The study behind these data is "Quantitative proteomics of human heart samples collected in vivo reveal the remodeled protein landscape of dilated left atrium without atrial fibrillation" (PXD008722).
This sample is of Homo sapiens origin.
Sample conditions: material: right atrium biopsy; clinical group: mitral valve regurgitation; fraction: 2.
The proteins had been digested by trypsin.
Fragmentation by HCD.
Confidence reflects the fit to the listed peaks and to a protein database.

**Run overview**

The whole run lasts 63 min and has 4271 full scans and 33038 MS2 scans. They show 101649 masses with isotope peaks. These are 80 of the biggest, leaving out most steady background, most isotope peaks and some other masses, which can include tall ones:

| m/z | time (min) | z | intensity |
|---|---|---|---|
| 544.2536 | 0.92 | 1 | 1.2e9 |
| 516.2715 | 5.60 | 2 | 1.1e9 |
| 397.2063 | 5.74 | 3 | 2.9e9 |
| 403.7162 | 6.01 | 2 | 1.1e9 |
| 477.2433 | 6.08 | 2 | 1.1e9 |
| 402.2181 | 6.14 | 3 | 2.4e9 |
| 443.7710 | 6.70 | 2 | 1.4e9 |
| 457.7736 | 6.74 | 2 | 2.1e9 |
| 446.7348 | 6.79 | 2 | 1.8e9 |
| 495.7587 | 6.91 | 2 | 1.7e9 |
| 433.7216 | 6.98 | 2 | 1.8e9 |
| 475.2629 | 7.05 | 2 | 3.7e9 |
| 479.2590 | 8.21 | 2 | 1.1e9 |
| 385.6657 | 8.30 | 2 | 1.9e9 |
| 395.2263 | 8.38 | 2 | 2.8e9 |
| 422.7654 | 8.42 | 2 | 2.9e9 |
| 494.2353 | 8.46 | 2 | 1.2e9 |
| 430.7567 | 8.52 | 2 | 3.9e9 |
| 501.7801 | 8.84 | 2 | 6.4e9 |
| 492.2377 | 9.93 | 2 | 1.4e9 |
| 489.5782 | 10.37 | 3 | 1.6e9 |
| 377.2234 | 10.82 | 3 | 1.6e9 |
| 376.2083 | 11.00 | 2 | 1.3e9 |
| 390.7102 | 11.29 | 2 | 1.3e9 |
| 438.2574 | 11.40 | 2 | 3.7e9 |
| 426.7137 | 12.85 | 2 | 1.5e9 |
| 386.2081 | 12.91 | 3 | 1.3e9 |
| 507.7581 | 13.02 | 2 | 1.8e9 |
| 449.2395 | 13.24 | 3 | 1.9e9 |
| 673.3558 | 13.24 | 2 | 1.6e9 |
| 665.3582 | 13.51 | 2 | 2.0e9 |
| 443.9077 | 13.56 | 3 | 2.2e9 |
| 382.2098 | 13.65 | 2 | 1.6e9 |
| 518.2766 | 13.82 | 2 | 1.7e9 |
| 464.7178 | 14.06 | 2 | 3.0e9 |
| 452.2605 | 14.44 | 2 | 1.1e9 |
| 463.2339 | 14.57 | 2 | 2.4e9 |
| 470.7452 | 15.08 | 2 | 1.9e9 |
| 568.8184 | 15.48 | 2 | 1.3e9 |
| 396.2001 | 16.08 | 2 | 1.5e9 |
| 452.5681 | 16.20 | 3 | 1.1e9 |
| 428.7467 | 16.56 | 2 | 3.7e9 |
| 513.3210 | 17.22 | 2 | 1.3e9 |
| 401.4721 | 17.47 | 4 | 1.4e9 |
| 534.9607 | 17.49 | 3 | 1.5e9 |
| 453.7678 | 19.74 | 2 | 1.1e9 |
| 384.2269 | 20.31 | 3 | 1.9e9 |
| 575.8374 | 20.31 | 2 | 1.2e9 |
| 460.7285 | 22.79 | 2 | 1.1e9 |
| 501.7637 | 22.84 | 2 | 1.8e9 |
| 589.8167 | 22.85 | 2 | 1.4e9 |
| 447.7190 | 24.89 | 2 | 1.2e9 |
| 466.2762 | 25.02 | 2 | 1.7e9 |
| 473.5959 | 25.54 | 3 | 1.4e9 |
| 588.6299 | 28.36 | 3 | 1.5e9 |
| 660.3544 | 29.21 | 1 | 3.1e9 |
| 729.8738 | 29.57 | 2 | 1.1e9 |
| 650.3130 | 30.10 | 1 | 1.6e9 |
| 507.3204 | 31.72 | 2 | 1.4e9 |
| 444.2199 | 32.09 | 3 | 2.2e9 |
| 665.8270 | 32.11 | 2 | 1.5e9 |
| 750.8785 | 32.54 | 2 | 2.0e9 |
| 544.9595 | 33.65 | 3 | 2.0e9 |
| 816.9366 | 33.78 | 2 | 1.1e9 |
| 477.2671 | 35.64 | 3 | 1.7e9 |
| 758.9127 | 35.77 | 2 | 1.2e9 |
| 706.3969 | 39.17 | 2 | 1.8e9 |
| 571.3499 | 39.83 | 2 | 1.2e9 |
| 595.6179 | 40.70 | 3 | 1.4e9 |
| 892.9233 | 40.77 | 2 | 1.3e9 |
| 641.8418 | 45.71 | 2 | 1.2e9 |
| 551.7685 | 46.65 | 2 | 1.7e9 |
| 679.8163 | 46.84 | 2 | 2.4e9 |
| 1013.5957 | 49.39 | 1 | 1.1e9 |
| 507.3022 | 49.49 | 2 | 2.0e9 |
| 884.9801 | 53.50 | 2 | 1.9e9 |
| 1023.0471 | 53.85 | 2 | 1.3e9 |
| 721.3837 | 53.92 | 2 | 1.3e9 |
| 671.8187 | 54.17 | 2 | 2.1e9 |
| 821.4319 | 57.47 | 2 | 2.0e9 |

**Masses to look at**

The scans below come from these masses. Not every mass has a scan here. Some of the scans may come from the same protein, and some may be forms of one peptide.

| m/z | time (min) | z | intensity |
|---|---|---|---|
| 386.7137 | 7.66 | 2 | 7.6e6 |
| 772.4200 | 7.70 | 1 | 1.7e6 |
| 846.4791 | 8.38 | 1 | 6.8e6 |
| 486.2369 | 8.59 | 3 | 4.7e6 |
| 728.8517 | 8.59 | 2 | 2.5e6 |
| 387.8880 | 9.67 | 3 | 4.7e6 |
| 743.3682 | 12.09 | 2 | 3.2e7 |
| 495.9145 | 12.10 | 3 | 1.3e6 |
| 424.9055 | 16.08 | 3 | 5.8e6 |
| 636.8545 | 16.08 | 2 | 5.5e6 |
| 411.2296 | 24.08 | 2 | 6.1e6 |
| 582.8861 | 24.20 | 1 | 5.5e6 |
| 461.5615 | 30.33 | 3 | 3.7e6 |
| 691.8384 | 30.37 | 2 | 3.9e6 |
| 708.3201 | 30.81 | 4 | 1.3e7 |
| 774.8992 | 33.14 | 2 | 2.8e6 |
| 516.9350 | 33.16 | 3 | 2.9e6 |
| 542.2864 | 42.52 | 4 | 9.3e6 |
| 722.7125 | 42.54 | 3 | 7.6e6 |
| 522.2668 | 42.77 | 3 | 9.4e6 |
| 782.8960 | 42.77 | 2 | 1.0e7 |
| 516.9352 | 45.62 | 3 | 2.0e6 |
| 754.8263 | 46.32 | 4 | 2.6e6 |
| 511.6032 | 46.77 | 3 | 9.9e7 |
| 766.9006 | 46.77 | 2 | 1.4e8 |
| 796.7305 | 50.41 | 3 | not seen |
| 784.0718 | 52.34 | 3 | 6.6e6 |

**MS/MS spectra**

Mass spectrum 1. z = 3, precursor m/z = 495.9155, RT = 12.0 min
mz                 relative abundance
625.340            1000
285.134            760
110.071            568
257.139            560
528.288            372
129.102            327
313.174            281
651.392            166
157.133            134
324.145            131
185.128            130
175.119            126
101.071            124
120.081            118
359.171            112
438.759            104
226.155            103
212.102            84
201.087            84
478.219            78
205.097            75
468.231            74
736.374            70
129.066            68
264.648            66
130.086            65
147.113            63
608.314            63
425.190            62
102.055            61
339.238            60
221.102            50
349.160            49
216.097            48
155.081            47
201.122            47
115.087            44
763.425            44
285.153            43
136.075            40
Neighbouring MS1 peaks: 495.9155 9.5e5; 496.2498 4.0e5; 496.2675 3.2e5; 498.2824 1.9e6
Proposed peptide: LAAESSSSQPPQQR
Est. probability: 90%
Protein: Dystrobrevin alpha (DTNA, Q9Y4J8)
Annotation:
mz,ion
101.071,Q immonium
102.055,E immonium
157.133,a2
175.119,y1
185.128,b2
264.648,y4^2
313.174,y5^2
528.288,y4
608.314,y5-17
625.340,y5
736.374,y6-17

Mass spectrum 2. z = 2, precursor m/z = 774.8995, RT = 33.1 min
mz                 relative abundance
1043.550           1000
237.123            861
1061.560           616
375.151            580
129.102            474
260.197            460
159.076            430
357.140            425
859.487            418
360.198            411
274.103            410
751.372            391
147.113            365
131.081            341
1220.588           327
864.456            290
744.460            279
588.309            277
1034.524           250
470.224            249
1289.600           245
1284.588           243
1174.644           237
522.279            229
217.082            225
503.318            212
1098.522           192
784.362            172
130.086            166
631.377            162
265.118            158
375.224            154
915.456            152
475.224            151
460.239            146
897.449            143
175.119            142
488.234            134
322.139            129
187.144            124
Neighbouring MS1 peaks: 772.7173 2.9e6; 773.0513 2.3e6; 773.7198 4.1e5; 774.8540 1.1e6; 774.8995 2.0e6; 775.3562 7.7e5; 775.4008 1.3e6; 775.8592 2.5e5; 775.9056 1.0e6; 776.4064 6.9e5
Proposed peptide: SADTLW(+15.99)DIQKDLK
Est. probability: 90%
Protein: L-lactate dehydrogenase B chain (LDHB, P07195)
Annotation:
mz,ion
129.102,y1-18
130.086,y1-17
131.081,a2
147.113,y1
159.076,b2
217.082,internal DT
260.197,y2
274.103,b3
357.140,b4-18
375.151,b4
375.224,y3
460.239,a5
470.224,b5-18
488.234,b5
503.318,y4
522.279,y8-18^2
631.377,y5
744.460,y6
859.487,y7
1043.550,y8-18
1061.560,y8
1174.644,y9
1289.600,b11

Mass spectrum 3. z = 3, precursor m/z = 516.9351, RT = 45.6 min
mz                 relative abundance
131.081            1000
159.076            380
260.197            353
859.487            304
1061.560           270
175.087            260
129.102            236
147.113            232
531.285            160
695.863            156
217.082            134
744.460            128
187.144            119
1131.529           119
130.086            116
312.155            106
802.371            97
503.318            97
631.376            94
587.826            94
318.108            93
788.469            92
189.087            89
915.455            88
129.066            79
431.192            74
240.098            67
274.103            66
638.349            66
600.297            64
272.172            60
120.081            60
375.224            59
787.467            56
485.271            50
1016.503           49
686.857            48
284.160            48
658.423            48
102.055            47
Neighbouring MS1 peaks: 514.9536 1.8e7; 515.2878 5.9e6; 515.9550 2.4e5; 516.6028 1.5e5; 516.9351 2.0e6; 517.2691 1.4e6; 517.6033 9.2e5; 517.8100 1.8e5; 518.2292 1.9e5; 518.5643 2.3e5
The same neutral mass as scan 2, in a different charge state, but 12 min later. Shared peaks include scan 2's y1, y2, y3, y4, y5, y6, y7 and y8.
Proposed peptide: SADTLW(+15.99)DIQKDLK
Est. probability: 90%
Protein: L-lactate dehydrogenase B chain (LDHB, P07195)
Annotation:
mz,ion
129.102,y1-18
130.086,y1-17
131.081,a2
147.113,y1
159.076,b2
189.087,internal DT-28
217.082,internal DT
260.197,y2
274.103,b3
318.108,internal W(+15.99)D
375.224,y3
431.192,internal LW(+15.99)D
485.271,internal DIQK
503.318,y4
531.285,y8^2
587.826,y9^2
631.376,y5
638.349,y10^2
686.857,y11-18^2
695.863,y11^2
744.460,y6
859.487,y7
1061.560,y8

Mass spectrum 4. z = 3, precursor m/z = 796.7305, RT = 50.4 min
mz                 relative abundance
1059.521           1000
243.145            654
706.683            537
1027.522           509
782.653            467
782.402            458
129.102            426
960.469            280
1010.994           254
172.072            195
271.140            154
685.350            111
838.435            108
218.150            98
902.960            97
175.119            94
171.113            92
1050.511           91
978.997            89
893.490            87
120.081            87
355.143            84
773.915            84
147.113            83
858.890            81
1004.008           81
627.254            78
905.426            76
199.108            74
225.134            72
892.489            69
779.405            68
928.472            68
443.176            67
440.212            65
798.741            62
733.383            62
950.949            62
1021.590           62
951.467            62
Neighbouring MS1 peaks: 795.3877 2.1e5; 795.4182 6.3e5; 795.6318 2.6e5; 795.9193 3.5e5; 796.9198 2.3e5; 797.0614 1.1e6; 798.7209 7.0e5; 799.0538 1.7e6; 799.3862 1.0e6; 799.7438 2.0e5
Proposed peptide: GGGVPTDEEQATGLEREIM(+15.99)LAAK
Est. probability: 90%
Protein: Cytochrome c oxidase subunit 5B, mitochondrial (COX5B, P10606)
Annotation:
mz,ion
129.102,y1-18
147.113,y1
172.072,b3
218.150,y2
243.145,a4
271.140,b4
443.176,internal PTDE
773.915,y14^2
838.435,y15^2
902.960,y16^2
928.472,y17-64^2
951.467,y17-18^2
960.469,y17^2
978.997,y18-64^2
1010.994,y18^2
1027.522,y19-64^2
1059.521,y19^2

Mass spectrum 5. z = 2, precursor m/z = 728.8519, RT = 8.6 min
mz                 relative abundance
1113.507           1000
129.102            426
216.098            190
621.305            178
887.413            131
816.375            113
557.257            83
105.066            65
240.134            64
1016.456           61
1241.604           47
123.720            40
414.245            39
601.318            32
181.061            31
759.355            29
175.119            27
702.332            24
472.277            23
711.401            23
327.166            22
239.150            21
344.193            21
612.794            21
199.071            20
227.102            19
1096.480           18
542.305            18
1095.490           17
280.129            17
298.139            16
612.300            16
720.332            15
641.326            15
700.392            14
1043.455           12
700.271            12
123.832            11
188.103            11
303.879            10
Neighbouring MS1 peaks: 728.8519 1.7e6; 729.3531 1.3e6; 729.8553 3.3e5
Proposed peptide: SQKPEAGGC(+57.02)GAPAAR
Est. probability: 99%
Protein: TBC1 domain family member 4 (TBC1D4, O60343)
Annotation:
mz,ion
175.119,y1
188.103,a2
199.071,b2-17
216.098,b2
227.102,internal PE
240.134,internal APA
280.129,internal PEA-18
298.139,internal PEA
327.166,b3-17
344.193,b3
414.245,y4
542.305,y6
557.257,y12^2
612.300,y13-18^2
612.794,y13-17^2
621.305,y13^2
641.326,b6
702.332,y7
720.332,p-17^2
759.355,y8
816.375,y9
887.413,y10
1016.456,y11
1043.455,b11
1095.490,y12-18
1096.480,y12-17
1113.507,y12
1241.604,y13

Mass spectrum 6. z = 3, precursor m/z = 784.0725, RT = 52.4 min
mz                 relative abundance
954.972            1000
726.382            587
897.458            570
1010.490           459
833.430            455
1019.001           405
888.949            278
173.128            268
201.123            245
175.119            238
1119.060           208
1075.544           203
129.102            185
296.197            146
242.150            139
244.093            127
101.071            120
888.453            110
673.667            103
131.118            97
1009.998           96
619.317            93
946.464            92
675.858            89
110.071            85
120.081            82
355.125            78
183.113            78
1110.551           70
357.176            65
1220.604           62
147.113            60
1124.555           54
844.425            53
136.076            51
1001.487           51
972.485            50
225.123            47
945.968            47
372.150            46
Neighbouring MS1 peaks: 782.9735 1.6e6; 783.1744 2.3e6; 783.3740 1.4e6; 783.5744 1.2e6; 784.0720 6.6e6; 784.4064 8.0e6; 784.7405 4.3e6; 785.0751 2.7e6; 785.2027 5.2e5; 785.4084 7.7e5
Proposed peptide: LSLQDQVDTLTFQSQSLRDR
Est. probability: 99%
Protein: Microtubule-associated tumor suppressor candidate 2 (MTUS2, Q5JR59)
Annotation:
mz,ion
101.071,Q immonium
120.081,F immonium
173.128,a2
175.119,y1
183.113,b2-18
201.123,b2
242.150,internal LQ
244.093,internal QD
296.197,b3-18
357.176,internal LQD
372.150,internal QDQ
619.317,y10^2
675.858,y11^2
726.382,y12^2
833.430,y14^2
844.425,y7-17
888.453,y15-18^2
888.949,y15-17^2
897.458,y15^2
945.968,y16-18^2
946.464,y16-17^2
954.972,y16^2
972.485,y8-17
1009.998,y17-18^2
1010.490,y17-17^2
1019.001,y17^2
1075.544,y18^2
1110.551,y19-17^2
1119.060,y19^2
1220.604,y10-17

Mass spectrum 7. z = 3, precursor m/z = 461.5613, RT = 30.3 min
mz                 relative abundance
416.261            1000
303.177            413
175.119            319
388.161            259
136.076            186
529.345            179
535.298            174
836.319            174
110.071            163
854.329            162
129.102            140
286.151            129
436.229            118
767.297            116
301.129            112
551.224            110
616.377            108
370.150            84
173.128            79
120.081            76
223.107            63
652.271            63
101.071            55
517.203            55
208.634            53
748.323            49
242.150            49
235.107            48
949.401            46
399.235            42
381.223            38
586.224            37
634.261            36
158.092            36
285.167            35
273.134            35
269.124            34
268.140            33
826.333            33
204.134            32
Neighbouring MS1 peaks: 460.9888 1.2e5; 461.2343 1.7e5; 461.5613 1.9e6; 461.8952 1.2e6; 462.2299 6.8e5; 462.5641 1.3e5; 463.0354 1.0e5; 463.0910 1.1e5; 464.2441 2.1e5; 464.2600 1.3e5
Proposed peptide: SYHYTDSLLQR
Est. probability: 99%
Protein: Synemin (SYNM, O15061)
Annotation:
mz,ion
101.071,Q immonium
110.071,H immonium
136.076,Y immonium
158.092,y1-17
175.119,y1
208.634,y3^2
223.107,a2
242.150,internal LQ
273.134,internal YH-28
285.167,y2-18
286.151,y2-17
301.129,internal YH
303.177,y2
370.150,b3-18
388.161,b3
399.235,y3-17
416.261,y3
517.203,internal HYTD
529.345,y4
551.224,b4
616.377,y5
634.261,b5-18
652.271,b5
767.297,b6
826.333,a7
836.319,b7-18
854.329,b7
949.401,b8-18

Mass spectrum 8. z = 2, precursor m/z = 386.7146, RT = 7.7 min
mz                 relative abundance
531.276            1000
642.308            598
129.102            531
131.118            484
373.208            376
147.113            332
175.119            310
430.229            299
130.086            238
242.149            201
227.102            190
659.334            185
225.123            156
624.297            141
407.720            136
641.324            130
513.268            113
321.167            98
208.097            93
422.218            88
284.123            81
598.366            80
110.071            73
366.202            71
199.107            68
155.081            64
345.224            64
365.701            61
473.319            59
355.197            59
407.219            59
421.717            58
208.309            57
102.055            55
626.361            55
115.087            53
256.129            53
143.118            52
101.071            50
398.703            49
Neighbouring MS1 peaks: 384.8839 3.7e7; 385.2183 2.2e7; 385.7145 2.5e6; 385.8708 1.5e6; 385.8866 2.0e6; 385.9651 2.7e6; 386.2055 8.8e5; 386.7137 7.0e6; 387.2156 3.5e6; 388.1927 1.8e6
Proposed peptide: LQTGPEK
Est. probability: 99%
Protein: Synemin (SYNM, O15061)
Annotation:
mz,ion
101.071,Q immonium
102.055,E immonium
129.102,y1-18
130.086,y1-17
147.113,y1
155.081,internal GP
199.107,internal PE-28
225.123,b2-17
227.102,internal PE
242.149,b2
256.129,internal TGP
284.123,internal GPE
321.167,y6-18^2
355.197,y3-18
373.208,y3
430.229,y4
513.268,y5-18
531.276,y5
641.324,y6-18
642.308,y6-17
659.334,y6

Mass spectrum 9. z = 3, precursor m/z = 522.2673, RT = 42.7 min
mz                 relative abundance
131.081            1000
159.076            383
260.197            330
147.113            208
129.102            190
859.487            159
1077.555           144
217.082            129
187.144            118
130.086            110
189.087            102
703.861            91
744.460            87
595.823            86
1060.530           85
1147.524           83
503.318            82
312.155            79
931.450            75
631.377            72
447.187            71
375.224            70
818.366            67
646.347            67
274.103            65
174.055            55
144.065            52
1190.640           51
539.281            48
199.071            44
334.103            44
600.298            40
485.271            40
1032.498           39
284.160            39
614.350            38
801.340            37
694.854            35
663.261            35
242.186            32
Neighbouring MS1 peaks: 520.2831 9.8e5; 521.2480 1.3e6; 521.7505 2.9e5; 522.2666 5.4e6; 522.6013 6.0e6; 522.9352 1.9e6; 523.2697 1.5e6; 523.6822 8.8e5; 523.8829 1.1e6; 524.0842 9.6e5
Against scan 2, the neutral mass is about 16.00 Da heavier. Shared peaks include scan 2's b3, y1, y2, y3, y4, y5, y6 and y7. Moved by the same mass: scan 2's y8 to 1077.555, y9 to 1190.640.
Proposed peptide: SADTLW(+31.99)DIQKDLK
Est. probability: 90%
Protein: L-lactate dehydrogenase B chain (LDHB, P07195)
Annotation:
mz,ion
129.102,y1-18
130.086,y1-17
131.081,a2
147.113,y1
159.076,b2
189.087,internal DT-28
199.071,internal DT-18
217.082,internal DT
242.186,y2-18
260.197,y2
274.103,b3
334.103,internal W(+31.99)D
375.224,y3
447.187,internal LW(+31.99)D
485.271,internal DIQK
503.318,y4
539.281,y8^2
595.823,y9^2
614.350,y5-17
631.377,y5
646.347,y10^2
694.854,y11-18^2
703.861,y11^2
744.460,y6
859.487,y7
1060.530,y8-17
1077.555,y8
1190.640,y9

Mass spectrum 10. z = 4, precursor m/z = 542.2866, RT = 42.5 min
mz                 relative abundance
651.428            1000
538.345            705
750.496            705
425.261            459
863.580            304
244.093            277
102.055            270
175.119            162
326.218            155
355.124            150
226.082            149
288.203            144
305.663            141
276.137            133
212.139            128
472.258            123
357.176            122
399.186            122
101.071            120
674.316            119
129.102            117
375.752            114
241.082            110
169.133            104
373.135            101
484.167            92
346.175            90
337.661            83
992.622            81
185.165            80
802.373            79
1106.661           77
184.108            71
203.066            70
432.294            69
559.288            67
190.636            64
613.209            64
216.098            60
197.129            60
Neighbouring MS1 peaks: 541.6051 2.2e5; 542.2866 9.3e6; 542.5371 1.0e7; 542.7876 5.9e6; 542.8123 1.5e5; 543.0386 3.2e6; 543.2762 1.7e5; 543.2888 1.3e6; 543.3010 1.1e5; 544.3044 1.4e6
Proposed peptide: M(+15.99)KPVSDQEENELVILHLR
Est. probability: 99%
Protein: TBC1 domain family member 4 (TBC1D4, O60343)
Annotation:
mz,ion
101.071,Q immonium
102.055,E immonium
169.133,internal PV-28
175.119,y1
197.129,internal PV
203.066,internal SD
212.139,b2-64
216.098,internal DQ-28
244.093,internal DQ
276.137,b2
288.203,y2
326.218,y5^2
337.661,b6^2
355.124,internal DQE-18
357.176,internal NEL
373.135,internal DQE
375.752,y6^2
399.186,internal PVSD
425.261,y3
432.294,y7^2
472.258,b4
538.345,y4
559.288,b5
651.428,y5
674.316,b6
750.496,y6
802.373,b7
863.580,y7
992.622,y8
1106.661,y9

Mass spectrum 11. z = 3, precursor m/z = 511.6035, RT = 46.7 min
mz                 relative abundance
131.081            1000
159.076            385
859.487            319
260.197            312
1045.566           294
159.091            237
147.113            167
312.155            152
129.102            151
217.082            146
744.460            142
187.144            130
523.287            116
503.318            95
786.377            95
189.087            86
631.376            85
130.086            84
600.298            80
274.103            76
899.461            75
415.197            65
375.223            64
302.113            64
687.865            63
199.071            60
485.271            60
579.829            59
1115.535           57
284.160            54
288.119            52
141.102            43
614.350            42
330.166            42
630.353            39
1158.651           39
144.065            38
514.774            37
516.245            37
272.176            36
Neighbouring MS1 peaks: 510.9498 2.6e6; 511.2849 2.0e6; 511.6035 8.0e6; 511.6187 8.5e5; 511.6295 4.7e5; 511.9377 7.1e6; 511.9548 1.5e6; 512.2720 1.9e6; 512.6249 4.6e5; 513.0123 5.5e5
Relative to scan 3, the neutral mass is about 15.99 Da lighter. Recurring here: scan 3's b3, y1, y2, y3, y4, y5, y6 and y7. Moved by the same mass, divided by the ion's charge: scan 3's y8 to 1045.566, y8^2 to 523.287, y9^2 to 579.829, y10^2 to 630.353, y11^2 to 687.865.
Proposed peptide: SADTLWDIQKDLK
Est. probability: 99%
Protein: L-lactate dehydrogenase B chain (LDHB, P07195)
Annotation:
mz,ion
129.102,y1-18
130.086,y1-17
131.081,a2
147.113,y1
159.076,b2
159.091,W immonium
189.087,internal DT-28
199.071,internal DT-18
217.082,internal DT
260.197,y2
274.103,b3
288.119,internal ADT
302.113,internal WD
312.155,internal DTL-18
330.166,internal DTL
375.223,y3
415.197,internal LWD
485.271,internal DIQK
503.318,y4
514.774,y8-17^2
516.245,internal DTLW
523.287,y8^2
579.829,y9^2
614.350,y5-17
630.353,y10^2
631.376,y5
687.865,y11^2
744.460,y6
859.487,y7
1045.566,y8
1158.651,y9

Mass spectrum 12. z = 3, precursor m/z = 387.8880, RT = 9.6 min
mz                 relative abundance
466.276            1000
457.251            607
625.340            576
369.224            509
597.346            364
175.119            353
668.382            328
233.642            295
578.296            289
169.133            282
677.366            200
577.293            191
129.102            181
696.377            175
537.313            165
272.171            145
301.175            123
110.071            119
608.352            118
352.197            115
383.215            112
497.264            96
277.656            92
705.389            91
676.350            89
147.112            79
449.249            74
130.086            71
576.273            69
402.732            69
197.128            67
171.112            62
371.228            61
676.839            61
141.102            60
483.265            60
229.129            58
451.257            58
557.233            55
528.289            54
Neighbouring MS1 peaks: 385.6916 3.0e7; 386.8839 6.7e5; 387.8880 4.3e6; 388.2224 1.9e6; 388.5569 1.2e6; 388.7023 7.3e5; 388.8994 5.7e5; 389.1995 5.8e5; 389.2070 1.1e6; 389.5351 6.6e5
Proposed peptide: ARATGPAAPPPR
Est. probability: 99%
Protein: Synemin (SYNM, O15061)
Annotation:
mz,ion
175.119,y1
229.129,b5^2
233.642,y4^2
272.171,y2
277.656,b6^2
352.197,y3-17
369.224,y3
449.249,y4-17
457.251,b5
466.276,y4
537.313,y5
597.346,a7
608.352,y6
625.340,b7
668.382,a8
696.377,b8

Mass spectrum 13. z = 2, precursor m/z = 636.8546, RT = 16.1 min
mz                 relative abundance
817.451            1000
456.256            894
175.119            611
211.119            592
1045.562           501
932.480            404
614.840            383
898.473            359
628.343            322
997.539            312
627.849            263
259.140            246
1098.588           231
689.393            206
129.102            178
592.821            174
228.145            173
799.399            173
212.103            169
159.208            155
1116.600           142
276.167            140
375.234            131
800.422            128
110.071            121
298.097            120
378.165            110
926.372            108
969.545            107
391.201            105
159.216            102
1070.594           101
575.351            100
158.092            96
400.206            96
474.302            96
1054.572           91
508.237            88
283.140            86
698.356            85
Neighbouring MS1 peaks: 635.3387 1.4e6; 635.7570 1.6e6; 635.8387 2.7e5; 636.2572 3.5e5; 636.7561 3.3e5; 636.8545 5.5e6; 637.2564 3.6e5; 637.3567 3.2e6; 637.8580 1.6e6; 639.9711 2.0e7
Proposed peptide: ARIDQNTVVTR
Est. probability: 99%
Protein: Microtubule-associated tumor suppressor candidate 2 (MTUS2, Q5JR59)
Annotation:
mz,ion
158.092,y1-17
175.119,y1
211.119,b2-17
228.145,b2
259.140,y2-17
276.167,y2
375.234,y3
391.201,b7-18^2
400.206,b7^2
456.256,b4
474.302,y4
575.351,y5
592.821,y10-17^2
627.849,p-18^2
628.343,p-17^2
689.393,y6
698.356,b6
799.399,b7
800.422,y7-17
817.451,y7
898.473,b8
932.480,y8
969.545,a9
997.539,b9
1045.562,y9
1070.594,a10
1098.588,b10

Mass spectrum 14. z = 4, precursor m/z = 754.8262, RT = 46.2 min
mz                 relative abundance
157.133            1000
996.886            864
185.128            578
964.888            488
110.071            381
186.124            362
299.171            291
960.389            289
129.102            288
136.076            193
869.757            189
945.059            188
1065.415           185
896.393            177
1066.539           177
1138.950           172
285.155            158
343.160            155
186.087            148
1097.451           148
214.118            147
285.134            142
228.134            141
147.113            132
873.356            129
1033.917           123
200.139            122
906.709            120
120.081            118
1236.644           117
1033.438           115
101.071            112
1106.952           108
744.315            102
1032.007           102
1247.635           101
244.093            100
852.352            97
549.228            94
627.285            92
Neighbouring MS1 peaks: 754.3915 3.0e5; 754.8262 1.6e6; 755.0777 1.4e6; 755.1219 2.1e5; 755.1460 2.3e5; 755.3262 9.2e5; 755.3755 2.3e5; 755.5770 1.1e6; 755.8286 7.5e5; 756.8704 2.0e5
Proposed peptide: LANVENVFHPVEC(+57.02)SYC(+57.02)HSESMM(+15.99)GFR
Est. probability: 45%
Other candidates: LANVENVFHPVEC(+57.02)SYC(+57.02)HSESM(+15.99)MGFR (confidence 40%)
The site of the modification is ambiguous.
Protein: Dystrobrevin alpha (DTNA, Q9Y4J8)
Annotation (best match):
mz,ion
110.071,H immonium
120.081,F immonium
136.076,Y immonium
157.133,a2
185.128,b2
186.087,internal AN
186.124,internal NV-28
214.118,internal NV
244.093,internal EN
285.134,internal FH
285.155,internal ANV
299.171,b3
343.160,internal NVE
549.228,y9^2
744.315,y6
873.356,y7
896.393,y8-64
906.709,y22^3
960.389,y8
964.888,y16-64^2
996.886,y16^2
1065.415,y17^2
1097.451,y9
1106.952,y18-64^2
1138.950,y18^2

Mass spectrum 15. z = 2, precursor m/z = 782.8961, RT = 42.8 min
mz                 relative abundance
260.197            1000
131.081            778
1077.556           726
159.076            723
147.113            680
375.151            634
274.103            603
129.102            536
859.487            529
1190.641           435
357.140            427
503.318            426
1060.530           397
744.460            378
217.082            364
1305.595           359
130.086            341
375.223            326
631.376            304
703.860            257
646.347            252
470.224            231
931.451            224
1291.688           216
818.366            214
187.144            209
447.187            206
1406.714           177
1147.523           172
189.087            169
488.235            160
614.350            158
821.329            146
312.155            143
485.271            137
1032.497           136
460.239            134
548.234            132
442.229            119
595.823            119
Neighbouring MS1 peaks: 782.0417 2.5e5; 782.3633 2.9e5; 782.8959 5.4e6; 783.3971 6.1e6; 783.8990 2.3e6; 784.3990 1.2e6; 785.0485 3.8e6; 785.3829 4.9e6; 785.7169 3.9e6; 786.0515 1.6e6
Same neutral mass as scan 9, in a different charge state and at about the same time. Shared peaks include scan 9's y5, y6, y7, y8, y9, y9^2, y10^2 and y11^2.
Proposed peptide: SADTLW(+31.99)DIQKDLK
Est. probability: 90%
Protein: L-lactate dehydrogenase B chain (LDHB, P07195)
Annotation:
mz,ion
129.102,y1-18
130.086,y1-17
131.081,a2
147.113,y1
159.076,b2
189.087,internal DT-28
217.082,internal DT
260.197,y2
274.103,b3
357.140,b4-18
375.151,b4
375.223,y3
447.187,internal LW(+31.99)D
460.239,a5
470.224,b5-18
485.271,internal DIQK
488.235,b5
503.318,y4
548.234,internal DTLW(+31.99)
595.823,y9^2
614.350,y5-17
631.376,y5
646.347,y10^2
703.860,y11^2
744.460,y6
821.329,b7
859.487,y7
1060.530,y8-17
1077.556,y8
1190.641,y9
1291.688,y10
1305.595,b11
1406.714,y11

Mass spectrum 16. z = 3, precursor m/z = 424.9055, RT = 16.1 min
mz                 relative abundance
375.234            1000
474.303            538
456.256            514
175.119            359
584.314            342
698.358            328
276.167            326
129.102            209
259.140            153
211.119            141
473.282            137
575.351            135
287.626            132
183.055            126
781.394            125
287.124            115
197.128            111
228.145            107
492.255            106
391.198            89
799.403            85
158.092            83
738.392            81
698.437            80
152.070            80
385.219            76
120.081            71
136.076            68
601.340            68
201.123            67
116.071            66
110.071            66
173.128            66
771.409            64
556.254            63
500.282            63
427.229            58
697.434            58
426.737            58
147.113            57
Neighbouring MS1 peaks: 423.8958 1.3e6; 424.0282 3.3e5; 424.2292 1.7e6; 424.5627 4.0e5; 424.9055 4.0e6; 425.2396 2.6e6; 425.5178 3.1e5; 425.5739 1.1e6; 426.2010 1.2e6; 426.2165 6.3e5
Same neutral mass as scan 13, in a different charge state and at about the same time. The peaks in common include that scan's b4, b6, b7, y1, y2, y3, y4 and y5.
Proposed peptide: ARIDQNTVVTR
Est. probability: 99%
Protein: Microtubule-associated tumor suppressor candidate 2 (MTUS2, Q5JR59)
Annotation:
mz,ion
158.092,y1-17
173.128,internal TV-28
175.119,y1
201.123,internal TV
211.119,b2-17
228.145,b2
259.140,y2-17
276.167,y2
375.234,y3
385.219,internal RID
391.198,b7-18^2
456.256,b4
474.303,y4
575.351,y5
584.314,b5
601.340,y10^2
698.358,b6
771.409,a7
781.394,b7-18
799.403,b7

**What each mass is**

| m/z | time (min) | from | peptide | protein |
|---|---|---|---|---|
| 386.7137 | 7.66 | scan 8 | LQTGPEK | SYNM |
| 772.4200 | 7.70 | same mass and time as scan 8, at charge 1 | LQTGPEK | SYNM |
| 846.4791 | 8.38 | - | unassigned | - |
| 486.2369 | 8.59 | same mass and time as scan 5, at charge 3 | SQKPEAGGC(+57.02)GAPAAR | TBC1D4 |
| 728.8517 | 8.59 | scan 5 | SQKPEAGGC(+57.02)GAPAAR | TBC1D4 |
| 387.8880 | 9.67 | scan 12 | ARATGPAAPPPR | SYNM |
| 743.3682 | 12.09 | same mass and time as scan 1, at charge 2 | LAAESSSSQPPQQR | DTNA |
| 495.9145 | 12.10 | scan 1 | LAAESSSSQPPQQR | DTNA |
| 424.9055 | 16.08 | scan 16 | ARIDQNTVVTR | MTUS2 |
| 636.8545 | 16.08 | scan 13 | ARIDQNTVVTR | MTUS2 |
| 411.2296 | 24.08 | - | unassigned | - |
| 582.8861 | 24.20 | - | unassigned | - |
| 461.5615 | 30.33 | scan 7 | SYHYTDSLLQR | SYNM |
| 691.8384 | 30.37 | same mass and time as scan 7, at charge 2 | SYHYTDSLLQR | SYNM |
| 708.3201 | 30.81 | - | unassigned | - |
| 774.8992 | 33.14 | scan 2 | SADTLW(+15.99)DIQKDLK | LDHB |
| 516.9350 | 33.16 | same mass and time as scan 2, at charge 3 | SADTLW(+15.99)DIQKDLK | LDHB |
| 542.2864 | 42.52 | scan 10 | M(+15.99)KPVSDQEENELVILHLR | TBC1D4 |
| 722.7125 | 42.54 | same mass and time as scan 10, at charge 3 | M(+15.99)KPVSDQEENELVILHLR | TBC1D4 |
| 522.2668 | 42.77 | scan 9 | SADTLW(+31.99)DIQKDLK | LDHB |
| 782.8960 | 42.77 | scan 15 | SADTLW(+31.99)DIQKDLK | LDHB |
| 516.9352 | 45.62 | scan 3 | SADTLW(+15.99)DIQKDLK | LDHB |
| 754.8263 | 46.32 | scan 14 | LANVENVFHPVEC(+57.02)SYC(+57.02)HSESMM(+15.99)GFR (site uncertain) | DTNA |
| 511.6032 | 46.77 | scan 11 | SADTLWDIQKDLK | LDHB |
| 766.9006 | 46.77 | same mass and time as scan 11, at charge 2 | SADTLWDIQKDLK | LDHB |
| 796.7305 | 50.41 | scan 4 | GGGVPTDEEQATGLEREIM(+15.99)LAAK | COX5B |
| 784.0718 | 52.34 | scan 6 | LSLQDQVDTLTFQSQSLRDR | MTUS2 |

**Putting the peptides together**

- Scans 1 and 14: 2 peptides of Dystrobrevin alpha (DTNA, Q9Y4J8). These scans cover residues 231-255 and 444-457 of its 743 residues.
- Scans 5 and 10: 2 peptides of TBC1 domain family member 4 (TBC1D4, O60343). These scans cover residues 66-80 and 502-519 of its 1298 residues.
- Scans 6, 13 and 16: 2 peptides of Microtubule-associated tumor suppressor candidate 2 (MTUS2, Q5JR59). These scans cover residues 1190-1209 and 1289-1299 of its 1369 residues.
- Scans 7, 8 and 12: 3 peptides of Synemin (SYNM, O15061). These scans cover residues 6-12, 168-179 and 341-351 of its 1565 residues.